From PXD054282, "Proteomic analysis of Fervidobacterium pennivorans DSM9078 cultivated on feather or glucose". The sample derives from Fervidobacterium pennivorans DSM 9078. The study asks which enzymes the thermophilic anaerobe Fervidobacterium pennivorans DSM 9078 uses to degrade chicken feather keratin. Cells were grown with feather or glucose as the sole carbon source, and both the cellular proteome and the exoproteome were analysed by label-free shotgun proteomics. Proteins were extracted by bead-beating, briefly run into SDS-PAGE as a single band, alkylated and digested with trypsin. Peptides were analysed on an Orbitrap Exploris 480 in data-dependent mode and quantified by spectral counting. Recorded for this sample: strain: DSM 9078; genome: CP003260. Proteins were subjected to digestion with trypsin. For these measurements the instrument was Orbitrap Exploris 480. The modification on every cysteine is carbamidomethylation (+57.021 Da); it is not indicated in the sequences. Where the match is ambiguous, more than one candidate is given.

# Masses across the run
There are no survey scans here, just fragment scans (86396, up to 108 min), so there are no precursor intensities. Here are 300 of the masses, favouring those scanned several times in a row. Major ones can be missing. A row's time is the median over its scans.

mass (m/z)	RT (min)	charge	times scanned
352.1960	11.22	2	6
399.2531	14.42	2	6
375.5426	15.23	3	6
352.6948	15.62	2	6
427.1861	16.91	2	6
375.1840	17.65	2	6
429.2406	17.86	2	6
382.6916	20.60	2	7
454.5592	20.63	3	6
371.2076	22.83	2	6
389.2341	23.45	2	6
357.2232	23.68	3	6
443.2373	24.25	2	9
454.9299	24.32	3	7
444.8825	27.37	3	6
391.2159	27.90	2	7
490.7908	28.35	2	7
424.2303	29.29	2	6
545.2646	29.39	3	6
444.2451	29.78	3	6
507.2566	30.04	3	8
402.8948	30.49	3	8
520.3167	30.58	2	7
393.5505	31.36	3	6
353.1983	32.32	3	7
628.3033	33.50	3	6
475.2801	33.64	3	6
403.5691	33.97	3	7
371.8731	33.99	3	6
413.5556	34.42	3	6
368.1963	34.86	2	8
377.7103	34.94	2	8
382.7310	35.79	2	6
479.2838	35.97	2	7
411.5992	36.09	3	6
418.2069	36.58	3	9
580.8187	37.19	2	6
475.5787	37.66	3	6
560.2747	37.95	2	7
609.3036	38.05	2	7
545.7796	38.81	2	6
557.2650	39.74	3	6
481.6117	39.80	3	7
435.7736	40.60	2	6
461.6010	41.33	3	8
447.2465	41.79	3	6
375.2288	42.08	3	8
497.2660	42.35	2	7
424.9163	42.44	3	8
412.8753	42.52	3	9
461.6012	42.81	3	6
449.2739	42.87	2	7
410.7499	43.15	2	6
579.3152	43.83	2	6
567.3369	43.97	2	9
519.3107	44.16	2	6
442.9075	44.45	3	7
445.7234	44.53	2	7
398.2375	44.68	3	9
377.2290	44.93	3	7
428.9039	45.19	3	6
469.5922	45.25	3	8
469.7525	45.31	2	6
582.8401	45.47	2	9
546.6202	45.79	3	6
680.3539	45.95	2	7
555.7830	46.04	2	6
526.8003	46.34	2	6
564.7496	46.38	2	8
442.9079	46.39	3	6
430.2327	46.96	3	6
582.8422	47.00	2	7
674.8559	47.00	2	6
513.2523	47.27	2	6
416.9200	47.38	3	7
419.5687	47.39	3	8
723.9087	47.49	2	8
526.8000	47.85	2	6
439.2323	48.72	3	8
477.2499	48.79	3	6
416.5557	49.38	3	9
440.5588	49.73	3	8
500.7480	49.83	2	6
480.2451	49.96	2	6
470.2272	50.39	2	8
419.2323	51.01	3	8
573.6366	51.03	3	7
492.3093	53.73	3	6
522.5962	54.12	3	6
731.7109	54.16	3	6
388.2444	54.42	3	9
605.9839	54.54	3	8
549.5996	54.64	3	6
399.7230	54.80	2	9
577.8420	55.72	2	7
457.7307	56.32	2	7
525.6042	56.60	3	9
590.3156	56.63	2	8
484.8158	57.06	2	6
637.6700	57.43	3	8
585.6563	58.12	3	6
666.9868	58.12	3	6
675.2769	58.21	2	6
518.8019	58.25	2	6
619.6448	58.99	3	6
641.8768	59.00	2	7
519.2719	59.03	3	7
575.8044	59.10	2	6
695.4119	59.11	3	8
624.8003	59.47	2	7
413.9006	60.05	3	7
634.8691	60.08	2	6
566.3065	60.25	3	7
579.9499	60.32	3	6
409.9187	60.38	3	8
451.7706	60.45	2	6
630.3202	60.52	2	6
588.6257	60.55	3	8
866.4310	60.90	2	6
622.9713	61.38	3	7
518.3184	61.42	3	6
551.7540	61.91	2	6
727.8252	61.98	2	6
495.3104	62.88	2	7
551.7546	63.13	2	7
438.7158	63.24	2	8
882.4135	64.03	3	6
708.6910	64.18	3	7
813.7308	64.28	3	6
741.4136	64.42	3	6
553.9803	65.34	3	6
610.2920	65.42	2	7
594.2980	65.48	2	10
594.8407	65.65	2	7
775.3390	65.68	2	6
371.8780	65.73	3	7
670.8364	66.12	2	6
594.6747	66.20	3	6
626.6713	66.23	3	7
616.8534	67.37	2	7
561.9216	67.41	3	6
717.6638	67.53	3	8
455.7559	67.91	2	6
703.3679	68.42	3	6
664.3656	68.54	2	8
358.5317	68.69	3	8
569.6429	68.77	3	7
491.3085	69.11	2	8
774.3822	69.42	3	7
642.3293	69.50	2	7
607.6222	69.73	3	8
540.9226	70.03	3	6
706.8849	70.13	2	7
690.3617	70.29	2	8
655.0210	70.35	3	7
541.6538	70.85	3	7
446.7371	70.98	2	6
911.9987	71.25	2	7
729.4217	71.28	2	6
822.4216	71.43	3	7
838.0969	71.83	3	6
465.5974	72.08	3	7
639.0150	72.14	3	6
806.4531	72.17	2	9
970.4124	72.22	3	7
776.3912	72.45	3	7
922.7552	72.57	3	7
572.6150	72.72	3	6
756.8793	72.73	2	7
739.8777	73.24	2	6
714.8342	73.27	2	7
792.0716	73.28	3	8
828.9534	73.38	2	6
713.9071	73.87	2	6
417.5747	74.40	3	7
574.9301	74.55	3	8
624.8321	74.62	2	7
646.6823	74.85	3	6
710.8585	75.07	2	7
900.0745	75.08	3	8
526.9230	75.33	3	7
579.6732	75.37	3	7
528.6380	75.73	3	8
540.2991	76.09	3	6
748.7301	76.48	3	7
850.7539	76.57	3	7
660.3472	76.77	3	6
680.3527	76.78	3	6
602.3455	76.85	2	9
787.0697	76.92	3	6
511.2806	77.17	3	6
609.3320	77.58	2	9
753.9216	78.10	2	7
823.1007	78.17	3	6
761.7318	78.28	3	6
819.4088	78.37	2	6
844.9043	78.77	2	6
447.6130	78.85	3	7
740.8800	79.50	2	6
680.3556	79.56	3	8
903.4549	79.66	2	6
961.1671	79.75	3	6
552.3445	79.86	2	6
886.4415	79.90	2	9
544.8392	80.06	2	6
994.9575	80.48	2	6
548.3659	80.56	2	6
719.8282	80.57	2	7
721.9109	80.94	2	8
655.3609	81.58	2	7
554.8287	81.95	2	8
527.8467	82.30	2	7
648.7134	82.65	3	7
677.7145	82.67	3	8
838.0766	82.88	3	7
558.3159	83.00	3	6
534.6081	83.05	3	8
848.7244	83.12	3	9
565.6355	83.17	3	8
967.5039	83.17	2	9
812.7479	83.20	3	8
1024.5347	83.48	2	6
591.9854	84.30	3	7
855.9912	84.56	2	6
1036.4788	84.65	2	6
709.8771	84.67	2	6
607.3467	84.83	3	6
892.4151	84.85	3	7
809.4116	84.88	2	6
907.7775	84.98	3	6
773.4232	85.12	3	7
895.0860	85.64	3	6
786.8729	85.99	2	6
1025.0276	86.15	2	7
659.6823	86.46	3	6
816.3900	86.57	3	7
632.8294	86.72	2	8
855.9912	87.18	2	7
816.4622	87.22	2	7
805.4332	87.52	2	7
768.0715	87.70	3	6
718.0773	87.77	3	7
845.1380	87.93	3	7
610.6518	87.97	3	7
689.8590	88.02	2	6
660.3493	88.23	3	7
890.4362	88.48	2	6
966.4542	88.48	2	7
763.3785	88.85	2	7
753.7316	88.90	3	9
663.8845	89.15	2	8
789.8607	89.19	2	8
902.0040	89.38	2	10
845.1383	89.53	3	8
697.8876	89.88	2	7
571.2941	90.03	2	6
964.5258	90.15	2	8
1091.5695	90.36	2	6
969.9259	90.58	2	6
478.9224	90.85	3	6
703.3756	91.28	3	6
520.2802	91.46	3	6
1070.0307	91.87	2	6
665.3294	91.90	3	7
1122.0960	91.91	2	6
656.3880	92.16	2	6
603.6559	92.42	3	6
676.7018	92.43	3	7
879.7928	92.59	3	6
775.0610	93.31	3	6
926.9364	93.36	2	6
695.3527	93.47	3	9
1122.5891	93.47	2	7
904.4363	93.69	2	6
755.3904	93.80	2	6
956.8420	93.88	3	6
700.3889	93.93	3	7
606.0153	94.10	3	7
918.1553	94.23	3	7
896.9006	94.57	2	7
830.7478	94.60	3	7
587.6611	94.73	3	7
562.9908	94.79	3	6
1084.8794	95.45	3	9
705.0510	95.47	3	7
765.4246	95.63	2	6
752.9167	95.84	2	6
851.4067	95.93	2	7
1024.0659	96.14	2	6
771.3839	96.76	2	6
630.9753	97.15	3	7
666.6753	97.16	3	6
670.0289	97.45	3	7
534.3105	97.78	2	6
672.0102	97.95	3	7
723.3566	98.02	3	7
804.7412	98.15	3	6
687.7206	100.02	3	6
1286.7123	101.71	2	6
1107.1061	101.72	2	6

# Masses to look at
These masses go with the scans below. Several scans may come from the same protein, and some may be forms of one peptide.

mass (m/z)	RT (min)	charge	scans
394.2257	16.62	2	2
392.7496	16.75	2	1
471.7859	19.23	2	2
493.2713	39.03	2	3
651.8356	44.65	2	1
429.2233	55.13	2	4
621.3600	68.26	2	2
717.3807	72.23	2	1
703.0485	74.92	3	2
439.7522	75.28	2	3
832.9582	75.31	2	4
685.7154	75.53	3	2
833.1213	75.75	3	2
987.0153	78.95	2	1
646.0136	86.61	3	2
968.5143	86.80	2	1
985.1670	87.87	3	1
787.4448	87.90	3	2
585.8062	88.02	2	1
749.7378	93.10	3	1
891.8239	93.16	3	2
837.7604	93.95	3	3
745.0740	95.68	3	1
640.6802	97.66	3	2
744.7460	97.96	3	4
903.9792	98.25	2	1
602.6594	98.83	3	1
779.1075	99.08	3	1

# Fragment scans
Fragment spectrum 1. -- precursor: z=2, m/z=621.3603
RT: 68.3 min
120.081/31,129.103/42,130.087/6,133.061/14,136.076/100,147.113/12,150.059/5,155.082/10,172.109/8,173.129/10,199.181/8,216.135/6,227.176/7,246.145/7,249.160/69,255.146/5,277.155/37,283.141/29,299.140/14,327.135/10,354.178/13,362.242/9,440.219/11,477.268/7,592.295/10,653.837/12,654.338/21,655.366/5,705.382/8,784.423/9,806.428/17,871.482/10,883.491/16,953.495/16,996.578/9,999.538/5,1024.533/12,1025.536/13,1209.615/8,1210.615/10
Putative peptide: AEGGKLVEVLIN
Est. probability: 75%
Competing matches: nothing close
Source protein: 5'-nucleotidase/2',3'-cyclic phosphodiesterase-like hydrolase (Ferpe_0915, H9UBY3), if the peptide is right
Fragment matches: 133.061 [y1] | 246.145 [y2] | 784.423 [b8] | 883.491 [b9] | 996.578 [b10]

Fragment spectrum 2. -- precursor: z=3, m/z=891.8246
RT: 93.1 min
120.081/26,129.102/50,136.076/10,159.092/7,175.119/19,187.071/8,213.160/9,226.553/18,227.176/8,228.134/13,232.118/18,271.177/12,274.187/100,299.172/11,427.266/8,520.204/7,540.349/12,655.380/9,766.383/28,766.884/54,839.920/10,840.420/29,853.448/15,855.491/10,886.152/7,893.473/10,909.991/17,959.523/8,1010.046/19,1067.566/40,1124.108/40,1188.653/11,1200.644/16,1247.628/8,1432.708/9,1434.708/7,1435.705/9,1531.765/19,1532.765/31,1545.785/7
Putative peptide: LGGAKLDTVIGYTEILLNGERADVR
Est. probability: 90%
Competing matches: nothing close
Source protein: 5'-nucleotidase/2',3'-cyclic phosphodiesterase-like hydrolase (Ferpe_0915, H9UBY3)
Fragment matches: 136.076 [Imm-Y] | 175.119 [y1] | 187.071 [internal-GE] | 213.160 [internal-VI] | 227.176 [internal-IL] | 228.134 [b3] | 271.177 [a4] | 274.187 [y2] | 299.172 [b4] | 427.266 [b5] | 540.349 [b6] | 655.380 [b7] | 853.448 [y15^2] | 855.491 [b9] | 886.152 [precursor-17^3] | 909.991 [y16^2] | 959.523 [y17^2] | 1010.046 [y18^2] | 1067.566 [y19^2] | 1124.108 [y20^2] | 1188.653 [b12] | 1200.644 [b23^2]

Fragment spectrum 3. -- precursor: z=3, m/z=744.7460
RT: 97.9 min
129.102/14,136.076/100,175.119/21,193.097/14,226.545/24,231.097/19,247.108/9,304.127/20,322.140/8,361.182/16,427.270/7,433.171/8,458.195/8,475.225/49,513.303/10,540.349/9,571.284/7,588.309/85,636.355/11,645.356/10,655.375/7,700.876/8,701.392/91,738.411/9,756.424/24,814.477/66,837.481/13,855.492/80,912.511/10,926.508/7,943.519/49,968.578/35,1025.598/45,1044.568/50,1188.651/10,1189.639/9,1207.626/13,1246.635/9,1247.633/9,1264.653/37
Against scan 2, this peptide measures about 441.24 Da lighter. Shared peaks include that scan's b5, b6, b7, b9, b12 and y1.
Putative peptide: LGGAKLDTVIGYTEILLNGER
Est. probability: 99%
Competing matches: nothing close
Source protein: 5'-nucleotidase/2',3'-cyclic phosphodiesterase-like hydrolase (Ferpe_0915, H9UBY3)
Fragment matches: 136.076 [Imm-Y] | 175.119 [y1] | 231.097 [internal-TE] | 304.127 [internal-GYT-18] | 322.140 [internal-GYT] | 361.182 [y3] | 427.270 [b5] | 458.195 [y4-17] | 475.225 [y4] | 513.303 [b11^2] | 540.349 [b6] | 571.284 [y5-17] | 588.309 [y5] | 636.355 [b13-18^2] | 645.356 [b13^2] | 655.375 [b7] | 700.876 [b14-18^2] | 701.392 [y6] | 738.411 [b8-18] | 756.424 [b8] | 814.477 [y7] | 837.481 [b9-18] | 855.492 [b9] | 943.519 [y8] | 968.578 [b10] | 1025.598 [b11] | 1044.568 [y9] | 1188.651 [b12] | 1207.626 [y10] | 1246.635 [y11-18] | 1247.633 [y11-17] | 1264.653 [y11]

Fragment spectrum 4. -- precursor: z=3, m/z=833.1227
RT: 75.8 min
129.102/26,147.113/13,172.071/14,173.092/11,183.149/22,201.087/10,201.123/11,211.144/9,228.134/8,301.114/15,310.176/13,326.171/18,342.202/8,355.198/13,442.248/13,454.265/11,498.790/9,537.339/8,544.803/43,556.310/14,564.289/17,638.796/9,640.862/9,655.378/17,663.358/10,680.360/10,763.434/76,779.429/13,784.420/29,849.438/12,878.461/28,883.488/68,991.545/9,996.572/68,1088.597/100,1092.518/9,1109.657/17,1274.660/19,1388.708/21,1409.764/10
Putative peptide: AEGGKLVEVLINGEPIDPEKVYK
Est. probability: 99%
Competing matches: nothing close
Source protein: 5'-nucleotidase/2',3'-cyclic phosphodiesterase-like hydrolase (Ferpe_0915, H9UBY3)
Fragment matches: 129.102 [y1-18] | 147.113 [y1] | 172.071 [internal-NG] | 173.092 [a2] | 183.149 [internal-PI-28] | 201.087 [b2] | 211.144 [internal-PI] | 228.134 [internal-IN] | 301.114 [internal-NGE] | 310.176 [y2] | 326.171 [internal-PID] | 342.202 [internal-LVE] | 355.198 [internal-PEK] | 442.248 [b9^2] | 454.265 [internal-PEKV] | 498.790 [b10^2] | 537.339 [y4] | 544.803 [y9^2] | 556.310 [b6] | 640.862 [b13^2] | 655.378 [b7] | 680.360 [internal-PIDPEK] | 763.434 [y6] | 784.420 [b8] | 878.461 [y7] | 883.488 [b9] | 991.545 [y8] | 996.572 [b10] | 1088.597 [y9] | 1109.657 [b11] | 1274.660 [y11] | 1388.708 [y12] | 1409.764 [b14]

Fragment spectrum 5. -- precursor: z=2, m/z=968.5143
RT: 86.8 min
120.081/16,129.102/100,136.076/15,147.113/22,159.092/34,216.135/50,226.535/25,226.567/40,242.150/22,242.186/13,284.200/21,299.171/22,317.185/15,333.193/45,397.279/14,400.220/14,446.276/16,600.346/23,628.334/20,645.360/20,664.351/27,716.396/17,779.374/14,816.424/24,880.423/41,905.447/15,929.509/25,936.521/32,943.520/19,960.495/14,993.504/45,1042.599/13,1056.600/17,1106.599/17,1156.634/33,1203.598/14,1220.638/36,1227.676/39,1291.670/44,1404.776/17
Putative peptide: SKTTNLANLITDAM[+15.9949]LWK
Est. probability: 99%
Competing matches: nothing close
Source protein: 5'-nucleotidase/2',3'-cyclic phosphodiesterase-like hydrolase (Ferpe_0915, H9UBY3)
Fragment matches: 129.102 [y1-18] | 147.113 [y1] | 159.092 [Imm-W] | 216.135 [b2] | 299.171 [b3-18] | 317.185 [b3] | 333.193 [y2] | 400.220 [b4-18] | 446.276 [y3] | 600.346 [y5-64] | 628.334 [b6-17] | 645.360 [b6] | 664.351 [y5] | 716.396 [b7] | 779.374 [y6] | 816.424 [y7-64] | 880.423 [y7] | 929.509 [y8-64] | 936.521 [precursor-64^2] | 943.520 [b9] | 993.504 [y8] | 1042.599 [y9-64] | 1056.600 [b10] | 1106.599 [y9] | 1156.634 [y10-64] | 1203.598 [y10-17] | 1220.638 [y10] | 1227.676 [y11-64] | 1291.670 [y11] | 1404.776 [y12]

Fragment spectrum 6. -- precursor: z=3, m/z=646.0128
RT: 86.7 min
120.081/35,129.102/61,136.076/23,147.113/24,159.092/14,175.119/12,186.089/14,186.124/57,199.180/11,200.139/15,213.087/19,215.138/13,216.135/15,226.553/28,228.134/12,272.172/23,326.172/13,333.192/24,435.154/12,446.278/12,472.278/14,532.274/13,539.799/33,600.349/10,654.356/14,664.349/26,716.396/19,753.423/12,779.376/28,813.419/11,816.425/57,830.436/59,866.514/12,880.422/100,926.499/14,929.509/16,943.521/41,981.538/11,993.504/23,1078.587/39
The same neutral mass as scan 5, at another charge and at about the same time. Recurring here: scan 5's b9, y1, y2, y3, y5, y6, y7 and y8.
Putative peptide: SKTTNLANLITDAM[+15.9949]LWK
Est. probability: 99%
Competing matches: nothing close
Source protein: 5'-nucleotidase/2',3'-cyclic phosphodiesterase-like hydrolase (Ferpe_0915, H9UBY3)
Fragment matches: 129.102 [y1-18] | 147.113 [y1] | 159.092 [b3^2] | 186.089 [internal-AN] | 200.139 [internal-NL-28] | 215.138 [internal-IT] | 216.135 [b2] | 228.134 [internal-NL] | 333.192 [y2] | 435.154 [internal-TDAM[+15.9949]] | 446.278 [y3] | 532.274 [b5] | 600.349 [y5-64] | 664.349 [y5] | 716.396 [b7] | 779.376 [y6] | 813.419 [b8-17] | 816.425 [y7-64] | 830.436 [b8] | 880.422 [y7] | 926.499 [b9-17] | 929.509 [y8-64] | 943.521 [b9] | 993.504 [y8]

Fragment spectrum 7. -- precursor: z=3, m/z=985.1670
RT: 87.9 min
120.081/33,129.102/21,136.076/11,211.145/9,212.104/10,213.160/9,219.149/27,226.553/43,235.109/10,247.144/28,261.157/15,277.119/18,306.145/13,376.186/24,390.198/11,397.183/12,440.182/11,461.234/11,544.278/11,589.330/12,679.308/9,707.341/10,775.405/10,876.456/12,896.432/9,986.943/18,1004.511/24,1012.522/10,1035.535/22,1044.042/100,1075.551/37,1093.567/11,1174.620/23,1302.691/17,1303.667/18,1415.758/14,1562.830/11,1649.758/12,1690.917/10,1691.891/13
Putative peptide: VFEYAASVPNGQGAFLQVAGATWKAEGGK
Est. probability: 99%
Competing matches: nothing close
Source protein: 5'-nucleotidase/2',3'-cyclic phosphodiesterase-like hydrolase (Ferpe_0915, H9UBY3)
Fragment matches: 120.081 [Imm-F] | 129.102 [y1-18] | 136.076 [Imm-Y] | 212.104 [internal-PN] | 219.149 [a2] | 235.109 [internal-YA] | 247.144 [b2] | 261.157 [y3] | 277.119 [internal-FE] | 306.145 [internal-YAA] | 376.186 [b3] | 390.198 [y4] | 397.183 [internal-PNGQ] | 440.182 [internal-FEY] | 461.234 [y5] | 589.330 [y6] | 775.405 [y7] | 876.456 [y8] | 1004.511 [y10] | 1035.535 [y21-17^2] | 1044.042 [y21^2] | 1075.551 [y11] | 1093.567 [y22^2] | 1174.620 [y12] | 1302.691 [y13] | 1415.758 [y14] | 1562.830 [y15]

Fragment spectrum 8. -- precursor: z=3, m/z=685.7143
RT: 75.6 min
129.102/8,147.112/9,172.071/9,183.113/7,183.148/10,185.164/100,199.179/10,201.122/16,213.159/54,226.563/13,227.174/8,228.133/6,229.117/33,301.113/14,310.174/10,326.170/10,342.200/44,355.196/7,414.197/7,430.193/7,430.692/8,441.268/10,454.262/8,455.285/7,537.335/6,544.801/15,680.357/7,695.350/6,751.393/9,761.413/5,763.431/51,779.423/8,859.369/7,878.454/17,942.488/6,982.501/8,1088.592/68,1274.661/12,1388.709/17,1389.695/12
Relative to scan 4, the neutral mass is about 442.23 Da lighter. Recurring here: scan 4's y2, y4, y6, y7, y9, y9^2, y11 and y12. Shifted by that mass: scan 4's b7 to 213.159 (b2 here), b8 to 342.200 (b3 here), b9 to 441.268 (b4 here).
Putative peptide: LVEVLINGEPIDPEKVYK
Est. probability: 99%
Competing matches: nothing close
Source protein: 5'-nucleotidase/2',3'-cyclic phosphodiesterase-like hydrolase (Ferpe_0915, H9UBY3)
Fragment matches: 129.102 [y1-18] | 147.112 [y1] | 172.071 [internal-NG] | 185.164 [a2] | 199.179 [internal-LI-28] | 201.122 [internal-VE-28] | 213.159 [b2] | 227.174 [internal-LI] | 228.133 [internal-IN] | 229.117 [internal-VE] | 301.113 [internal-NGE] | 310.174 [y2] | 326.170 [internal-PID] | 342.200 [b3] | 355.196 [internal-PEK] | 414.197 [internal-INGE] | 441.268 [b4] | 454.262 [internal-PEKV] | 455.285 [internal-EVLI] | 537.335 [y4] | 544.801 [y9^2] | 680.357 [internal-PIDPEK] | 751.393 [y13^2] | 763.431 [y6] | 878.454 [y7] | 1088.592 [y9] | 1274.661 [y11] | 1388.709 [y12]

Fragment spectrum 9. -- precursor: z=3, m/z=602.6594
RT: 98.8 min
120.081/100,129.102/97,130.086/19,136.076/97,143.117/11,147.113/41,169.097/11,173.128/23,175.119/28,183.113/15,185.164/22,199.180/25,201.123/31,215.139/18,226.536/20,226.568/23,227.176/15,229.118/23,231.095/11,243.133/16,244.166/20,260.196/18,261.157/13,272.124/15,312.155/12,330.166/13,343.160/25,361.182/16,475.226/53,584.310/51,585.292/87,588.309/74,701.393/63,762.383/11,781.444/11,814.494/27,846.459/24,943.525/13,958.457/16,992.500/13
Relative to scan 3, the neutral mass is about 426.26 Da lighter. Shared peaks include that scan's y1, y3, y4, y5, y6 and y8. Moved by the same mass: that scan's b7 to 229.118 (b2 here), b8 to 330.166 (b3 here).
Putative peptide: LDTVIGYTEILLNGER
Est. probability: 99%
Competing matches: nothing close
Source protein: 5'-nucleotidase/2',3'-cyclic phosphodiesterase-like hydrolase (Ferpe_0915, H9UBY3)
Fragment matches: 136.076 [Imm-Y] | 175.119 [y1] | 201.123 [a2] | 229.118 [b2] | 312.155 [b3-18] | 330.166 [b3] | 361.182 [y3] | 475.226 [y4] | 588.309 [y5] | 701.393 [y6] | 943.525 [y8] | 992.500 [b9]

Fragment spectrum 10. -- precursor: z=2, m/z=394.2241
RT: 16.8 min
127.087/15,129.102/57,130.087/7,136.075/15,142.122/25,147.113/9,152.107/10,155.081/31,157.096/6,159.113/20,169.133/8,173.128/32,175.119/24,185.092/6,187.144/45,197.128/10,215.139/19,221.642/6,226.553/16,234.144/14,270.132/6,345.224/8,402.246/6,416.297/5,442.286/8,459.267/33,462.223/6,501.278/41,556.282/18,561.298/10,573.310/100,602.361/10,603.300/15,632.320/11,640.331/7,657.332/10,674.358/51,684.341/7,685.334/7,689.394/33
Putative peptide: LTNGGGIR
Est. probability: 99%
Competing matches: nothing close
Source protein: 5'-nucleotidase/2',3'-cyclic phosphodiesterase-like hydrolase (Ferpe_0915, H9UBY3)
Fragment matches: 175.119 [y1] | 187.144 [a2] | 197.128 [b2-18] | 215.139 [b2] | 345.224 [y3] | 402.246 [y4] | 459.267 [y5] | 556.282 [y6-17] | 573.310 [y6] | 657.332 [y7-17] | 674.358 [y7]

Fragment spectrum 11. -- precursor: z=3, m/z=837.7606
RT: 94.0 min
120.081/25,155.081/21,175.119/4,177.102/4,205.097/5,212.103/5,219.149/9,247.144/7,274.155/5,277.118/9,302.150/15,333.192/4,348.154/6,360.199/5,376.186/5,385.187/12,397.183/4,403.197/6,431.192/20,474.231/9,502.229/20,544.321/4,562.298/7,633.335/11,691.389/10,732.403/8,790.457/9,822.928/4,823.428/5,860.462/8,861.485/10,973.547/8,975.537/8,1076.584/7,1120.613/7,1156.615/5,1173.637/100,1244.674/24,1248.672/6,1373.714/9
Compared with scan 7, the neutral mass is about 442.22 Da lighter. The peaks in common include that scan's b2 and b3. Shifted by that mass: that scan's y7 to 333.192 (y2 here), y10 to 562.298 (y5 here), y11 to 633.335 (y6 here), y12 to 732.403 (y7 here), y13 to 860.462 (y8 here).
Putative peptide: VFEYAASVPNGQGAFLQVAGATWK
Est. probability: 90%
Competing matches: nothing close
Source protein: 5'-nucleotidase/2',3'-cyclic phosphodiesterase-like hydrolase (Ferpe_0915, H9UBY3)
Fragment matches: 120.081 [Imm-F] | 212.103 [internal-PN] | 219.149 [a2] | 247.144 [b2] | 277.118 [internal-FE] | 333.192 [y2] | 376.186 [b3] | 397.183 [internal-PNGQ] | 562.298 [y5] | 633.335 [y6] | 732.403 [y7] | 822.928 [y16^2] | 823.428 [y16^2 13C] | 860.462 [y8] | 973.547 [y9] | 1120.613 [y10] | 1173.637 [y11-18] | 1248.672 [y12]

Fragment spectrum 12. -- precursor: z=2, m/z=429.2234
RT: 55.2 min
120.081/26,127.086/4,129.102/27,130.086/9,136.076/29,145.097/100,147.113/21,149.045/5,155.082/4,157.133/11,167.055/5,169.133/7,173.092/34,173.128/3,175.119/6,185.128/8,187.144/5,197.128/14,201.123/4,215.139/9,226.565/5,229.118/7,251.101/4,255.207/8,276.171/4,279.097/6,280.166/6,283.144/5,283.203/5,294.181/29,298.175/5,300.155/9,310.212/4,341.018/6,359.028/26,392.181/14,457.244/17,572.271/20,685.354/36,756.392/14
Putative peptide: TALDYFK
Est. probability: 99%
Competing matches: nothing close
Source protein: 5'-nucleotidase/2',3'-cyclic phosphodiesterase-like hydrolase (Ferpe_0915, H9UBY3)
Fragment matches: 120.081 [Imm-F] | 129.102 [y1-18] | 130.086 [y1-17] | 136.076 [Imm-Y] | 145.097 [a2] | 147.113 [y1] | 155.082 [b2-18] | 157.133 [internal-AL-28] | 173.092 [b2] | 185.128 [internal-AL] | 201.123 [internal-LD-28] | 229.118 [internal-LD] | 251.101 [internal-DY-28] | 276.171 [y2-18] | 279.097 [internal-DY] | 294.181 [y2] | 300.155 [internal-ALD] | 392.181 [internal-LDY] | 457.244 [y3] | 572.271 [y4] | 685.354 [y5] | 756.392 [y6]

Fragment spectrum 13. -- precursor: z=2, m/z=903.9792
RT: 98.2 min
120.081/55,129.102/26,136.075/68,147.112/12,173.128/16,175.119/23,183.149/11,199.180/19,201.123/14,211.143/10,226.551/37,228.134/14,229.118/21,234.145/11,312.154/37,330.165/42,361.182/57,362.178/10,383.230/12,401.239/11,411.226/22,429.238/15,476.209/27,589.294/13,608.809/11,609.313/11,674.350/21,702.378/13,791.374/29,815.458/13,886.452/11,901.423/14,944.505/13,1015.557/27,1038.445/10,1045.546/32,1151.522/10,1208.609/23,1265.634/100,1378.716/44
Relative to scan 9, the neutral mass is about 0.99 Da heavier. The peaks in common include that scan's b2, b3, y1 and y3. Shifted by that mass: scan 9's y4 to 476.209, y5 to 589.294, y6 to 702.378, y8 to 944.505.
Putative peptide: LDTVIGYTEILLN[+0.9840]GER
Est. probability: 99%
Competing matches: nothing close
Source protein: 5'-nucleotidase/2',3'-cyclic phosphodiesterase-like hydrolase (Ferpe_0915, H9UBY3)
Fragment matches: 136.075 [Imm-Y] | 175.119 [y1] | 201.123 [a2] | 229.118 [b2] | 312.154 [b3-18] | 330.165 [b3] | 361.182 [y3] | 401.239 [a4] | 411.226 [b4-18] | 429.238 [b4] | 476.209 [y4] | 589.294 [y5] | 702.378 [y6] | 815.458 [y7] | 944.505 [y8] | 1045.546 [y9] | 1208.609 [y10] | 1265.634 [y11] | 1378.716 [y12]

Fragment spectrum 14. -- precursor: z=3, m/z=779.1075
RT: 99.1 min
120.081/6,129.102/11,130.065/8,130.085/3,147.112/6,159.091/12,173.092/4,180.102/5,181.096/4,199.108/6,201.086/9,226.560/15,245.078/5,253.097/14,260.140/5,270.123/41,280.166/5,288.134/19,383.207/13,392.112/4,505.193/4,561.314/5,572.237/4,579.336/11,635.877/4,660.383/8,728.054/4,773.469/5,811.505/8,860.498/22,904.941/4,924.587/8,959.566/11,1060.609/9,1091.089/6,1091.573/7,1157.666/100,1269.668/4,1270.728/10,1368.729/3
Putative peptide: IRDILTVLPFGNTLYVLEMK
Est. probability: 60%
Competing matches: nothing close
Source protein: 5'-nucleotidase/2',3'-cyclic phosphodiesterase-like hydrolase (Ferpe_0915, H9UBY3), if the peptide is right
Fragment matches: 120.081 [Imm-F] | 129.102 [y1-18] | 130.085 [y1-17] | 147.112 [y1] | 811.505 [b7] | 924.587 [b8]

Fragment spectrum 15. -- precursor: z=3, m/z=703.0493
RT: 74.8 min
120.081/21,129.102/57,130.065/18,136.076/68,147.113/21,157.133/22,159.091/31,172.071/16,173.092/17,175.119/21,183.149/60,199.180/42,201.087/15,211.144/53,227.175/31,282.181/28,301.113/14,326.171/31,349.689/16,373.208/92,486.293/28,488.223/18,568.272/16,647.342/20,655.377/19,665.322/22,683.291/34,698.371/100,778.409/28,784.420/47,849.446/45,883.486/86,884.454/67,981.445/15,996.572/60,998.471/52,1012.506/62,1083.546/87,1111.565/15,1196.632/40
Relative to scan 4, the neutral mass is about 390.22 Da lighter. The peaks in common include scan 4's b2, b7, b8, b9, b10 and y1. Shifted by that mass, divided by the ion's charge: scan 4's y6 to 373.208 (y3 here), y9 to 698.371 (y6 here), y9^2 to 349.689 (y6^2 here), y12 to 998.471 (y9 here).
Putative peptide: AEGGKLVEVLINGEPIDPEK
Est. probability: 90%
Competing matches: nothing close
Source protein: 5'-nucleotidase/2',3'-cyclic phosphodiesterase-like hydrolase (Ferpe_0915, H9UBY3)
Fragment matches: 129.102 [y1-18] | 147.113 [y1] | 173.092 [a2] | 201.087 [b2] | 301.113 [internal-NGE] | 326.171 [internal-PID] | 349.689 [y6^2] | 373.208 [y3] | 655.377 [b7] | 698.371 [y6] | 784.420 [b8] | 883.486 [b9] | 981.445 [y9-17] | 996.572 [b10] | 998.471 [y9] | 1111.565 [y10]
Probably co-isolated: IPIAYALTYPER [z=2] - 175.119 [y1] | 211.144 [b2] | 665.322 [y5] | 778.409 [y6] | 849.446 [y7] | 1012.506 [y8] | 1083.546 [y9] | 1196.632 [y10]

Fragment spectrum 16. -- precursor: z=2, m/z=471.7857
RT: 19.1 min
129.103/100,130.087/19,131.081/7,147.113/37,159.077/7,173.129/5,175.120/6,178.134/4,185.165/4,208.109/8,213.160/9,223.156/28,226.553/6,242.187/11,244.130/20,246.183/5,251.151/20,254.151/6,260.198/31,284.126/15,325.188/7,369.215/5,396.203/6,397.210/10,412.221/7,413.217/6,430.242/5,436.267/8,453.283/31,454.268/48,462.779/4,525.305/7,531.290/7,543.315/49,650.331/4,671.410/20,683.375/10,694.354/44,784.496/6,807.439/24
Putative peptide: ASIKPGEIK
Est. probability: 99%
Competing matches: nothing close
Source protein: 5'-nucleotidase/2',3'-cyclic phosphodiesterase-like hydrolase (Ferpe_0915, H9UBY3)
Fragment matches: 129.103 [y1-18] | 130.087 [y1-17] | 131.081 [a2] | 147.113 [y1] | 159.077 [b2] | 242.187 [y2-18] | 254.151 [b3-18] | 260.198 [y2] | 284.126 [internal-PGE] | 397.210 [internal-PGEI] | 412.221 [internal-KPGE] | 436.267 [y8^2] | 462.779 [precursor-18^2] | 525.305 [y5-18] | 543.315 [y5] | 671.410 [y6] | 683.375 [b7] | 784.496 [y7]

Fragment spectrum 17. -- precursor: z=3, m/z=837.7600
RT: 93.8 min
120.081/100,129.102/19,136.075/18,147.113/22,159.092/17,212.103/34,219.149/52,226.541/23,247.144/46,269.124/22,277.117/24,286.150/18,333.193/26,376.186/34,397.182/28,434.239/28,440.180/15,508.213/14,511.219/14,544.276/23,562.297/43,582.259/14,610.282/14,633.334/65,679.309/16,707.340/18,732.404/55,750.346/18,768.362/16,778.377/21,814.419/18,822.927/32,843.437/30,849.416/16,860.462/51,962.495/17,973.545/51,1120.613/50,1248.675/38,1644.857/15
The same precursor as scan 11 and at about the same time. The peaks in common include scan 11's y5, y6, y7, y8, y9, y10, y12 and y16^2.
Putative peptide: VFEYAASVPNGQGAFLQVAGATWK
Est. probability: 99%
Competing matches: nothing close
Source protein: 5'-nucleotidase/2',3'-cyclic phosphodiesterase-like hydrolase (Ferpe_0915, H9UBY3)
Fragment matches: 120.081 [Imm-F] | 129.102 [y1-18] | 136.075 [Imm-Y] | 147.113 [y1] | 159.092 [Imm-W] | 212.103 [internal-PN] | 219.149 [a2] | 247.144 [b2] | 269.124 [internal-PNG] | 277.117 [internal-FE] | 333.193 [y2] | 376.186 [b3] | 397.182 [internal-PNGQ] | 434.239 [y3] | 440.180 [internal-FEY] | 511.219 [internal-FEYA] | 562.297 [y5] | 610.282 [b5] | 633.334 [y6] | 732.404 [y7] | 750.346 [b7-18] | 768.362 [b7] | 814.419 [y16-17^2] | 822.927 [y16^2] | 843.437 [y8-17] | 849.416 [b8-18] | 860.462 [y8] | 973.545 [y9] | 1120.613 [y10] | 1248.675 [y12] | 1644.857 [y16]

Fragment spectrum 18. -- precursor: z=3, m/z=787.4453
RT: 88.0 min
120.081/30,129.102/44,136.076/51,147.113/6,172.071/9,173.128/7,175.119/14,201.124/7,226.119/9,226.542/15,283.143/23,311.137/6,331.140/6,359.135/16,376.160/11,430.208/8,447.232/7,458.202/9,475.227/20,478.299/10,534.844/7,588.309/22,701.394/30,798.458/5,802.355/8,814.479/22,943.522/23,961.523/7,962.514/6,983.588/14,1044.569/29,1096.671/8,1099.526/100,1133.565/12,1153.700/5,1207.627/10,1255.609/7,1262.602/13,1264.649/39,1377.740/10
Compared with scan 3, this peptide measures about 128.10 Da heavier. Shared peaks include scan 3's y4, y5, y6, y7, y8, y9, y10 and y11. Shifted by that mass: that scan's b9 to 983.588 (b10 here), b10 to 1096.671 (b11 here), b11 to 1153.700 (b12 here).
Putative peptide: KLGGAKLDTVIGYTEILLNGER
Est. probability: 90%
Competing matches: nothing close
Source protein: 5'-nucleotidase/2',3'-cyclic phosphodiesterase-like hydrolase (Ferpe_0915, H9UBY3)
Fragment matches: 136.076 [Imm-Y] | 172.071 [internal-NG] | 173.128 [internal-TV-28] | 175.119 [y1] | 201.124 [internal-TV] | 458.202 [y4-17] | 475.227 [y4] | 588.309 [y5] | 701.394 [y6] | 814.479 [y7] | 943.522 [y8] | 983.588 [b10] | 1044.569 [y9] | 1096.671 [b11] | 1153.700 [b12] | 1207.627 [y10] | 1264.649 [y11] | 1377.740 [y12]

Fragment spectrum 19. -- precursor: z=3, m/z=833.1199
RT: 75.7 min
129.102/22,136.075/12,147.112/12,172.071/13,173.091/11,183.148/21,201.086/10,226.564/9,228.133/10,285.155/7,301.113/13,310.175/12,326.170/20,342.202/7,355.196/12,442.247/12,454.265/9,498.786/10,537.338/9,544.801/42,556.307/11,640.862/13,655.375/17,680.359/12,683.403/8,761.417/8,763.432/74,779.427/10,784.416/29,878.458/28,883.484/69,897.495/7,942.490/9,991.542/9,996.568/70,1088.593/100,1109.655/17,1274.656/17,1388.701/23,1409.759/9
The same precursor as scan 4 and at about the same time. The peaks in common include scan 4's y4, y6, y7, y8, y9, y9^2, y11 and y12.
Putative peptide: AEGGKLVEVLINGEPIDPEKVYK
Est. probability: 99%
Competing matches: nothing close
Source protein: 5'-nucleotidase/2',3'-cyclic phosphodiesterase-like hydrolase (Ferpe_0915, H9UBY3)
Fragment matches: 129.102 [y1-18] | 136.075 [Imm-Y] | 147.112 [y1] | 172.071 [internal-NG] | 173.091 [a2] | 201.086 [b2] | 228.133 [internal-IN] | 285.155 [internal-ING] | 301.113 [internal-NGE] | 310.175 [y2] | 326.170 [internal-PID] | 342.202 [internal-LVE] | 355.196 [internal-PEK] | 442.247 [b9^2] | 454.265 [internal-PEKV] | 498.786 [b10^2] | 537.338 [y4] | 544.801 [y9^2] | 556.307 [b6] | 640.862 [b13^2] | 655.375 [b7] | 680.359 [internal-PIDPEK] | 763.432 [y6] | 784.416 [b8] | 878.458 [y7] | 883.484 [b9] | 991.542 [y8] | 996.568 [b10] | 1088.593 [y9] | 1109.655 [b11] | 1274.656 [y11] | 1388.701 [y12] | 1409.759 [b14]

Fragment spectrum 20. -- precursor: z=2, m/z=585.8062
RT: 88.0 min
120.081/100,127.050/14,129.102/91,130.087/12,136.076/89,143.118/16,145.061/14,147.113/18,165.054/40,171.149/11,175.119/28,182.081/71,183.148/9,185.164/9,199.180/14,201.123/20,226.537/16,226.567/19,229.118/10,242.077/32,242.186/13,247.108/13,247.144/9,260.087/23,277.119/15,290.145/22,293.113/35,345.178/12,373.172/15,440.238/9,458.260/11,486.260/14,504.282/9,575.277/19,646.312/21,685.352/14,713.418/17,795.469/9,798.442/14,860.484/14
Putative peptide: GSDLLKVFEY
Est. probability: 99%
Competing matches: nothing close
Source protein: 5'-nucleotidase/2',3'-cyclic phosphodiesterase-like hydrolase (Ferpe_0915, H9UBY3)
Fragment matches: 120.081 [Imm-F] | 127.050 [b2-18] | 136.076 [Imm-Y] | 145.061 [b2] | 182.081 [y1] | 201.123 [internal-DL-28] | 229.118 [internal-DL] | 242.077 [b3-18] | 242.186 [internal-LK] | 247.144 [internal-VF] | 260.087 [b3] | 277.119 [internal-FE] | 293.113 [y2-18] | 345.178 [a4] | 373.172 [b4] | 458.260 [a5] | 486.260 [b5] | 504.282 [internal-KVFE] | 685.352 [y5] | 713.418 [b7] | 798.442 [y6] | 860.484 [b8]

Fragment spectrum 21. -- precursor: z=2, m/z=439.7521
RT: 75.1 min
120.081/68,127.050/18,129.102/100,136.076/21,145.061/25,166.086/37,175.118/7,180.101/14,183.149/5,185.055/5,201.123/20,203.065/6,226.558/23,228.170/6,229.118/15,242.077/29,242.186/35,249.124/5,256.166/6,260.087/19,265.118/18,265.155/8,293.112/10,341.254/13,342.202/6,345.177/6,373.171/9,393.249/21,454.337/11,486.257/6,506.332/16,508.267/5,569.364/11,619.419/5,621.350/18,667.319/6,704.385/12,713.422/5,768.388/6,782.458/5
Compared with scan 20, the neutral mass is about 292.11 Da lighter. Shared peaks include that scan's b2, b3, b4, b5 and b7. Moved by the same mass: scan 20's y5 to 393.249 (y3 here), y6 to 506.332 (y4 here).
Putative peptide: GSDLLKVF
Est. probability: 99%
Competing matches: nothing close
Source protein: 5'-nucleotidase/2',3'-cyclic phosphodiesterase-like hydrolase (Ferpe_0915, H9UBY3)
Fragment matches: 120.081 [Imm-F] | 127.050 [b2-18] | 145.061 [b2] | 166.086 [y1] | 185.055 [internal-SD-18] | 201.123 [internal-DL-28] | 203.065 [internal-SD] | 228.170 [internal-KV] | 229.118 [internal-DL] | 242.077 [b3-18] | 242.186 [internal-LK] | 260.087 [b3] | 265.155 [y2] | 341.254 [internal-LKV] | 342.202 [internal-DLL] | 345.177 [a4] | 373.171 [b4] | 393.249 [y3] | 454.337 [internal-LLKV] | 486.257 [b5] | 506.332 [y4] | 619.419 [y5] | 713.422 [b7]

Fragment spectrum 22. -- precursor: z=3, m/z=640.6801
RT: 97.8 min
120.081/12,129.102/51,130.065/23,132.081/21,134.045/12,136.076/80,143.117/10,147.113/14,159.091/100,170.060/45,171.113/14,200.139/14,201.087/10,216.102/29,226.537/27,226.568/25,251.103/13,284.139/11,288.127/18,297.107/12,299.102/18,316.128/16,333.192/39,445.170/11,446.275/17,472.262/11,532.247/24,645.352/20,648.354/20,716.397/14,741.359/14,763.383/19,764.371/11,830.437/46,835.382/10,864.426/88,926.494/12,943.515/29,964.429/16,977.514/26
Relative to scan 5, this peptide measures about 16.00 Da lighter. Shared peaks include that scan's b6, b7, b9, y1, y2 and y3. Shifted by that mass: scan 5's y5 to 648.354, y6 to 763.383, y7 to 864.426, y8 to 977.514.
Putative peptide: SKTTNLANLITDAMLWK
Est. probability: 99%
Competing matches: nothing close
Source protein: 5'-nucleotidase/2',3'-cyclic phosphodiesterase-like hydrolase (Ferpe_0915, H9UBY3)
Fragment matches: 129.102 [y1-18] | 147.113 [y1] | 159.091 [Imm-W] | 333.192 [y2] | 446.275 [y3] | 472.262 [b9^2] | 645.352 [b6] | 648.354 [y5] | 716.397 [b7] | 763.383 [y6] | 830.437 [b8] | 864.426 [y7] | 926.494 [b9-17] | 943.515 [b9] | 977.514 [y8]

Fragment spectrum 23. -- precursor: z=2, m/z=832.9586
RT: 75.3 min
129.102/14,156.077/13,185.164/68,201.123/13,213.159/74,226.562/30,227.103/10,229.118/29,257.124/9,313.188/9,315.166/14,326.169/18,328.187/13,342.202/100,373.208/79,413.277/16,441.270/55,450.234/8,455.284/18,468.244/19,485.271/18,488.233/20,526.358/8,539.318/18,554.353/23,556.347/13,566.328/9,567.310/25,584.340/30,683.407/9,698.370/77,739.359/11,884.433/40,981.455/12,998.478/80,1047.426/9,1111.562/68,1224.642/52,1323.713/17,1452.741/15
Compared with scan 8, the neutral mass is about 390.22 Da lighter. Recurring here: that scan's b2, b3 and b4. Shifted by that mass: that scan's y6 to 373.208 (y3 here), y7 to 488.233 (y4 here), y9 to 698.370 (y6 here), y11 to 884.433 (y8 here), y12 to 998.478 (y9 here).
Putative peptide: LVEVLINGEPIDPEK
Est. probability: 99%
Competing matches: nothing close
Source protein: 5'-nucleotidase/2',3'-cyclic phosphodiesterase-like hydrolase (Ferpe_0915, H9UBY3)
Fragment matches: 129.102 [y1-18] | 185.164 [a2] | 201.123 [internal-VE-28] | 213.159 [b2] | 227.103 [internal-EP] | 229.118 [internal-VE] | 326.169 [internal-PID] | 328.187 [internal-VEV] | 342.202 [b3] | 373.208 [y3] | 413.277 [a4] | 441.270 [b4] | 455.284 [internal-EVLI] | 488.233 [y4] | 526.358 [a5] | 554.353 [b5] | 698.370 [y6] | 884.433 [y8] | 981.455 [y9-17] | 998.478 [y9] | 1111.562 [y10] | 1224.642 [y11] | 1323.713 [y12] | 1452.741 [y13]

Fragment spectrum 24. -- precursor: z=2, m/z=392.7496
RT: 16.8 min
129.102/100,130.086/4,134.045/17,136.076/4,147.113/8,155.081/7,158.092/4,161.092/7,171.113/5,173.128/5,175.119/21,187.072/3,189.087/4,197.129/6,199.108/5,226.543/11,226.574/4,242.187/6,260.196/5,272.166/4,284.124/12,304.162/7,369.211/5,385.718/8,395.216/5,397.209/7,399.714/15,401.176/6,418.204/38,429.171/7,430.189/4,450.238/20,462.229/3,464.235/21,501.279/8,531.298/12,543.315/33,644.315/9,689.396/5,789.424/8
Putative peptide: not identified

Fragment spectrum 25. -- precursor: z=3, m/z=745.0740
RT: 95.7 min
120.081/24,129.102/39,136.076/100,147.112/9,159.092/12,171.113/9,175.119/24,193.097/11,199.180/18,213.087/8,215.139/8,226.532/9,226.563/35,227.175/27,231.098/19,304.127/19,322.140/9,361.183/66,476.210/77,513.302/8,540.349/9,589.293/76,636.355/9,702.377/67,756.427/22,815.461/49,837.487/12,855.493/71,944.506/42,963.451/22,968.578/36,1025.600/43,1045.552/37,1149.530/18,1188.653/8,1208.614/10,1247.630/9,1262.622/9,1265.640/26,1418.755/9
Compared with scan 3, the neutral mass is about 0.98 Da heavier. Shared peaks include that scan's b8, b9, b10, b11, b11^2, b12, y1 and y3. Moved by the same mass: that scan's y4 to 476.210, y5 to 589.293, y6 to 702.377, y7 to 815.461, y8 to 944.506.
Putative peptide: LGGAKLDTVIGYTEILLN[+0.9840]GER
Est. probability: 99%
Competing matches: nothing close
Source protein: 5'-nucleotidase/2',3'-cyclic phosphodiesterase-like hydrolase (Ferpe_0915, H9UBY3)
Fragment matches: 136.076 [Imm-Y] | 171.113 [b2] | 175.119 [y1] | 199.180 [internal-IL-28] | 213.087 [internal-TE-18] | 227.175 [internal-IL] | 231.098 [internal-TE] | 304.127 [internal-GYT-18] | 322.140 [internal-GYT] | 361.183 [y3] | 476.210 [y4] | 513.302 [b11^2] | 540.349 [b6] | 589.293 [y5] | 636.355 [b13-18^2] | 702.377 [y6] | 756.427 [b8] | 815.461 [y7] | 837.487 [b9-18] | 855.493 [b9] | 944.506 [y8] | 968.578 [b10] | 1025.600 [b11] | 1045.552 [y9] | 1188.653 [b12] | 1208.614 [y10] | 1247.630 [y11-18] | 1265.640 [y11] | 1418.755 [b14]

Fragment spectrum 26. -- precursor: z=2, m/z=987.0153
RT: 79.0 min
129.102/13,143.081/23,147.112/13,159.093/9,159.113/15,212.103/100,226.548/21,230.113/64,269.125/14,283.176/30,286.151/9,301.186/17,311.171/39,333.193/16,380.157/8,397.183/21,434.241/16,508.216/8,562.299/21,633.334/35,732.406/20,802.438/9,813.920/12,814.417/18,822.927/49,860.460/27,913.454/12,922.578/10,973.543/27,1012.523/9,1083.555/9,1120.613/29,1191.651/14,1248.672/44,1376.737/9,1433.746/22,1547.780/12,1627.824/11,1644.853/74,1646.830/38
Compared with scan 17, the neutral mass is about 538.24 Da lighter. Recurring here: that scan's y6, y7, y8, y9, y10, y12, y16 and y16^2. Shifted by that mass: that scan's b7 to 230.113 (b3 here).
Putative peptide: AASVPNGQGAFLQVAGATWK
Est. probability: 99%
Competing matches: nothing close
Source protein: 5'-nucleotidase/2',3'-cyclic phosphodiesterase-like hydrolase (Ferpe_0915, H9UBY3)
Fragment matches: 129.102 [y1-18] | 143.081 [b2] | 147.112 [y1] | 159.093 [Imm-W] | 212.103 [b3-18] | 230.113 [b3] | 269.125 [internal-PNG] | 311.171 [b4-18] | 333.193 [y2] | 397.183 [internal-PNGQ] | 434.241 [y3] | 562.299 [y5] | 633.334 [y6] | 732.406 [y7] | 813.920 [y16-18^2] | 814.417 [y16-17^2] | 822.927 [y16^2] | 860.460 [y8] | 973.543 [y9] | 1120.613 [y10] | 1191.651 [y11] | 1248.672 [y12] | 1376.737 [y13] | 1433.746 [y14] | 1547.780 [y15] | 1627.824 [y16-17] | 1644.853 [y16]

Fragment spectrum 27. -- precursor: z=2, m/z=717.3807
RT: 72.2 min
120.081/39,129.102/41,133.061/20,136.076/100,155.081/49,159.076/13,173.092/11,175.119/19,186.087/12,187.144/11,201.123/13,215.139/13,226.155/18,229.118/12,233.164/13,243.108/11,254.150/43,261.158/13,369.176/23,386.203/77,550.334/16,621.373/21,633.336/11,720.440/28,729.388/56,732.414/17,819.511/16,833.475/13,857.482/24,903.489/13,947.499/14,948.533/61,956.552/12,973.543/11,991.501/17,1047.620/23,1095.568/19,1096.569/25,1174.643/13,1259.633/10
Relative to scan 26, the neutral mass is about 539.27 Da lighter. Recurring here: that scan's y6, y7 and y9.
Putative peptide: GQGAFLQVAGATWK
Est. probability: 70%
Competing matches: nothing close
Source protein: 5'-nucleotidase/2',3'-cyclic phosphodiesterase-like hydrolase (Ferpe_0915, H9UBY3), if the peptide is right
Fragment matches: 120.081 [Imm-F] | 129.102 [y1-18] | 186.087 [b2] | 243.108 [b3] | 633.336 [y6] | 732.414 [y7] | 973.543 [y9]

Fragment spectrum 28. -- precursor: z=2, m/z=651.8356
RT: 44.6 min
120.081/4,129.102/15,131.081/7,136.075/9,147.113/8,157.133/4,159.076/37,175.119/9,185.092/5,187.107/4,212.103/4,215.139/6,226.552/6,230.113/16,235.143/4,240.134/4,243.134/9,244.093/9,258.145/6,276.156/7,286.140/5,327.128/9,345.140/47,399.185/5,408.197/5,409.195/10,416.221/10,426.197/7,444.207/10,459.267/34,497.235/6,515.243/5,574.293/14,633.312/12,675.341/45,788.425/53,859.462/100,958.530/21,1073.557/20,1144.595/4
Putative peptide: TGADVALTN[+0.9840]GGGIR
Est. probability: 99%
Competing matches: nothing close
Source protein: 5'-nucleotidase/2',3'-cyclic phosphodiesterase-like hydrolase (Ferpe_0915, H9UBY3)
Fragment matches: 131.081 [a2] | 159.076 [b2] | 175.119 [y1] | 212.103 [b3-18] | 215.139 [internal-LT] | 230.113 [b3] | 244.093 [internal-GAD] | 286.140 [internal-ADV] | 327.128 [b4-18] | 345.140 [b4] | 426.197 [b5-18] | 444.207 [b5] | 459.267 [y5] | 497.235 [b6-18] | 515.243 [b6] | 574.293 [y6] | 675.341 [y7] | 788.425 [y8] | 859.462 [y9] | 958.530 [y10] | 1073.557 [y11] | 1144.595 [y12]

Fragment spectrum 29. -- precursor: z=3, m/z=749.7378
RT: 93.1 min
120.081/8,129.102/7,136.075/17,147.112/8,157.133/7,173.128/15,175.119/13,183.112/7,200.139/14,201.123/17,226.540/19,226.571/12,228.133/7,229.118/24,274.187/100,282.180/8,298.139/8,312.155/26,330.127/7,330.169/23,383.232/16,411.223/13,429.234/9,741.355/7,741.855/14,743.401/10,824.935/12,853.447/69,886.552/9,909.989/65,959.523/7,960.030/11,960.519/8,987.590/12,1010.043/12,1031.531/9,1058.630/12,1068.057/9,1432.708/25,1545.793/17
Compared with scan 2, this peptide measures about 426.26 Da lighter. The peaks in common include that scan's y1, y2, y15^2, y16^2, y17^2 and y18^2. Shifted by that mass: that scan's b7 to 229.118 (b2 here), b9 to 429.234 (b4 here).
Putative peptide: LDTVIGYTEILLNGERADVR
Est. probability: 90%
Competing matches: nothing close
Source protein: 5'-nucleotidase/2',3'-cyclic phosphodiesterase-like hydrolase (Ferpe_0915, H9UBY3)
Fragment matches: 136.075 [Imm-Y] | 175.119 [y1] | 200.139 [internal-LN-28] | 201.123 [a2] | 228.133 [internal-LN] | 229.118 [b2] | 274.187 [y2] | 312.155 [b3-18] | 330.169 [b3] | 411.223 [b4-18] | 429.234 [b4] | 743.401 [y13^2] | 824.935 [y14^2] | 853.447 [y15^2] | 909.989 [y16^2] | 959.523 [y17^2] | 960.030 [y17^2 13C] | 1010.043 [y18^2]

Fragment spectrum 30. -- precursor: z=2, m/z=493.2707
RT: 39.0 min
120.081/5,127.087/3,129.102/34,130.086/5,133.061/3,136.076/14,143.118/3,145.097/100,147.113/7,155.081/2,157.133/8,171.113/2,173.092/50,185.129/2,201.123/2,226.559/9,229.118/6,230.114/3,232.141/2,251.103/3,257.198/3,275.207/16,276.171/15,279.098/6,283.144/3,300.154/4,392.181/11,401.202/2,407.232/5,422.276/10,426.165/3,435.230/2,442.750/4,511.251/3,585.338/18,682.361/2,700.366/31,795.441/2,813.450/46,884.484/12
Relative to scan 12, the neutral mass is about 128.09 Da heavier. Recurring here: that scan's b2 and y1. Moved by the same mass: scan 12's y2 to 422.276 (y3 here), y3 to 585.338 (y4 here), y4 to 700.366 (y5 here), y5 to 813.450 (y6 here), y6 to 884.484 (y7 here).
Putative peptide: TALDYFKK
Est. probability: 99%
Competing matches: nothing close
Source protein: 5'-nucleotidase/2',3'-cyclic phosphodiesterase-like hydrolase (Ferpe_0915, H9UBY3)
Fragment matches: 120.081 [Imm-F] | 129.102 [y1-18] | 130.086 [y1-17] | 136.076 [Imm-Y] | 145.097 [a2] | 147.113 [y1] | 155.081 [b2-18] | 157.133 [internal-AL-28] | 173.092 [b2] | 185.129 [internal-AL] | 201.123 [internal-LD-28] | 229.118 [internal-LD] | 251.103 [internal-DY-28] | 257.198 [y2-18] | 275.207 [y2] | 276.171 [internal-FK] | 279.098 [internal-DY] | 300.154 [internal-ALD] | 392.181 [internal-LDY] | 401.202 [b4] | 407.232 [y6^2] | 422.276 [y3] | 426.165 [internal-DYF] | 442.750 [y7^2] | 585.338 [y4] | 682.361 [y5-18] | 700.366 [y5] | 795.441 [y6-18] | 813.450 [y6] | 884.484 [y7]

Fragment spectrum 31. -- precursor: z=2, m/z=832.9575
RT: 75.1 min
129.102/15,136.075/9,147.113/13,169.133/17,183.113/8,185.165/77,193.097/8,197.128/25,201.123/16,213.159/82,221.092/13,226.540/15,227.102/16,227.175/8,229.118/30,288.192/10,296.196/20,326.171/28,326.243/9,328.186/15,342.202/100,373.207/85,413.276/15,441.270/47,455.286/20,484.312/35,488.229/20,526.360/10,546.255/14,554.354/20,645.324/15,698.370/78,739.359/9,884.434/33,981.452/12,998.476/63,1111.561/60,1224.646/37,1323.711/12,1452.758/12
Same precursor as scan 23 and at about the same time. Recurring here: scan 23's y4, y6, y8, y9, y10, y11, y12 and y13.
Putative peptide: LVEVLINGEPIDPEK
Est. probability: 99%
Competing matches: nothing close
Source protein: 5'-nucleotidase/2',3'-cyclic phosphodiesterase-like hydrolase (Ferpe_0915, H9UBY3)
Fragment matches: 129.102 [y1-18] | 147.113 [y1] | 185.165 [a2] | 201.123 [internal-VE-28] | 213.159 [b2] | 227.102 [internal-EP] | 227.175 [internal-LI] | 229.118 [internal-VE] | 326.171 [internal-PID] | 326.243 [internal-VLI] | 328.186 [internal-VEV] | 342.202 [b3] | 373.207 [y3] | 413.276 [a4] | 441.270 [b4] | 455.286 [internal-EVLI] | 488.229 [y4] | 526.360 [a5] | 554.354 [b5] | 698.370 [y6] | 884.434 [y8] | 981.452 [y9-17] | 998.476 [y9] | 1111.561 [y10] | 1224.646 [y11] | 1323.711 [y12] | 1452.758 [y13]

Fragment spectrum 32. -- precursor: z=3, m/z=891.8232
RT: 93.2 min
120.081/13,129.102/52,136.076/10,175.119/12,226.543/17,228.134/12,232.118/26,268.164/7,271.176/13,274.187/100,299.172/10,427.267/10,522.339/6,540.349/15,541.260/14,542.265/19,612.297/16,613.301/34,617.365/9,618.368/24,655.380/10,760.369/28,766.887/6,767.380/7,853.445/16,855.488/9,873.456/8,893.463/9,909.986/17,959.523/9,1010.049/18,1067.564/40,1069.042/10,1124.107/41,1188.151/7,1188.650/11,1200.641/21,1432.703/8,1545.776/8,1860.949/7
The same precursor as scan 2 and at about the same time. Shared peaks include that scan's y1, y2, y15^2, y16^2, y17^2, y18^2, y19^2 and y20^2.
Putative peptide: LGGAKLDTVIGYTEILLNGERADVR
Est. probability: 90%
Competing matches: nothing close
Source protein: 5'-nucleotidase/2',3'-cyclic phosphodiesterase-like hydrolase (Ferpe_0915, H9UBY3)
Fragment matches: 136.076 [Imm-Y] | 175.119 [y1] | 228.134 [b3] | 271.176 [a4] | 274.187 [y2] | 299.172 [b4] | 427.267 [b5] | 522.339 [b6-18] | 540.349 [b6] | 655.380 [b7] | 853.445 [y15^2] | 855.488 [b9] | 909.986 [y16^2] | 959.523 [y17^2] | 1010.049 [y18^2] | 1067.564 [y19^2] | 1124.107 [y20^2] | 1188.151 [y21^2] | 1188.650 [b12] | 1200.641 [b23^2]

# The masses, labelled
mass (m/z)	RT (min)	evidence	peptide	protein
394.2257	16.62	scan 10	LTNGGGIR	5'-nucleotidase/2',3'-cyclic phosphodiesterase-like hydrolase (H9UBY3)
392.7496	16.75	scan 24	unknown	-
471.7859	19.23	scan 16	ASIKPGEIK	5'-nucleotidase/2',3'-cyclic phosphodiesterase-like hydrolase (H9UBY3)
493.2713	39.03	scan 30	TALDYFKK	5'-nucleotidase/2',3'-cyclic phosphodiesterase-like hydrolase (H9UBY3)
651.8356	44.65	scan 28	TGADVALTN[+0.9840]GGGIR	5'-nucleotidase/2',3'-cyclic phosphodiesterase-like hydrolase (H9UBY3)
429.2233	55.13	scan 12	TALDYFK	5'-nucleotidase/2',3'-cyclic phosphodiesterase-like hydrolase (H9UBY3)
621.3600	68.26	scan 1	AEGGKLVEVLIN (uncertain)	5'-nucleotidase/2',3'-cyclic phosphodiesterase-like hydrolase (H9UBY3), if the peptide is right
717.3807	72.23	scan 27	GQGAFLQVAGATWK (uncertain)	5'-nucleotidase/2',3'-cyclic phosphodiesterase-like hydrolase (H9UBY3), if the peptide is right
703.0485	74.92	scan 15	AEGGKLVEVLINGEPIDPEK	5'-nucleotidase/2',3'-cyclic phosphodiesterase-like hydrolase (H9UBY3)
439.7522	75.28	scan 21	GSDLLKVF	5'-nucleotidase/2',3'-cyclic phosphodiesterase-like hydrolase (H9UBY3)
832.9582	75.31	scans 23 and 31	LVEVLINGEPIDPEK	5'-nucleotidase/2',3'-cyclic phosphodiesterase-like hydrolase (H9UBY3)
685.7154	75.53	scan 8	LVEVLINGEPIDPEKVYK	5'-nucleotidase/2',3'-cyclic phosphodiesterase-like hydrolase (H9UBY3)
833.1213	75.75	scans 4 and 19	AEGGKLVEVLINGEPIDPEKVYK	5'-nucleotidase/2',3'-cyclic phosphodiesterase-like hydrolase (H9UBY3)
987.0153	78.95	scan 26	AASVPNGQGAFLQVAGATWK	5'-nucleotidase/2',3'-cyclic phosphodiesterase-like hydrolase (H9UBY3)
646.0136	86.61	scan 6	SKTTNLANLITDAM[+15.9949]LWK	5'-nucleotidase/2',3'-cyclic phosphodiesterase-like hydrolase (H9UBY3)
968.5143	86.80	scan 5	SKTTNLANLITDAM[+15.9949]LWK	5'-nucleotidase/2',3'-cyclic phosphodiesterase-like hydrolase (H9UBY3)
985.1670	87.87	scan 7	VFEYAASVPNGQGAFLQVAGATWKAEGGK	5'-nucleotidase/2',3'-cyclic phosphodiesterase-like hydrolase (H9UBY3)
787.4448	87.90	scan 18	KLGGAKLDTVIGYTEILLNGER	5'-nucleotidase/2',3'-cyclic phosphodiesterase-like hydrolase (H9UBY3)
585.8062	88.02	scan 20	GSDLLKVFEY	5'-nucleotidase/2',3'-cyclic phosphodiesterase-like hydrolase (H9UBY3)
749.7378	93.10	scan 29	LDTVIGYTEILLNGERADVR	5'-nucleotidase/2',3'-cyclic phosphodiesterase-like hydrolase (H9UBY3)
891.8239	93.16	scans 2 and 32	LGGAKLDTVIGYTEILLNGERADVR	5'-nucleotidase/2',3'-cyclic phosphodiesterase-like hydrolase (H9UBY3)
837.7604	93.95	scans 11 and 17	VFEYAASVPNGQGAFLQVAGATWK	5'-nucleotidase/2',3'-cyclic phosphodiesterase-like hydrolase (H9UBY3)
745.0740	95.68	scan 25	LGGAKLDTVIGYTEILLN[+0.9840]GER	5'-nucleotidase/2',3'-cyclic phosphodiesterase-like hydrolase (H9UBY3)
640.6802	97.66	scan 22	SKTTNLANLITDAMLWK	5'-nucleotidase/2',3'-cyclic phosphodiesterase-like hydrolase (H9UBY3)
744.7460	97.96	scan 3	LGGAKLDTVIGYTEILLNGER	5'-nucleotidase/2',3'-cyclic phosphodiesterase-like hydrolase (H9UBY3)
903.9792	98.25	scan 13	LDTVIGYTEILLN[+0.9840]GER	5'-nucleotidase/2',3'-cyclic phosphodiesterase-like hydrolase (H9UBY3)
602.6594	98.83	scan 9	LDTVIGYTEILLNGER	5'-nucleotidase/2',3'-cyclic phosphodiesterase-like hydrolase (H9UBY3)
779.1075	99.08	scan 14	IRDILTVLPFGNTLYVLEMK (uncertain)	5'-nucleotidase/2',3'-cyclic phosphodiesterase-like hydrolase (H9UBY3), if the peptide is right

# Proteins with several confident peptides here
- Scans 2, 3, 4, 5, 6, 7, 8, 9, 10, 11, 12, 13, 15, 16, 17, 18, 19, 20, 21, 22, 23, 25, 26, 28, 29, 30, 31 and 32: 20 peptides of 5'-nucleotidase/2',3'-cyclic phosphodiesterase-like hydrolase (Ferpe_0915, H9UBY3). These scans cover residues 306-378 and 399-451 of its 508 residues. Scans 1, 14 and 27 may belong here too.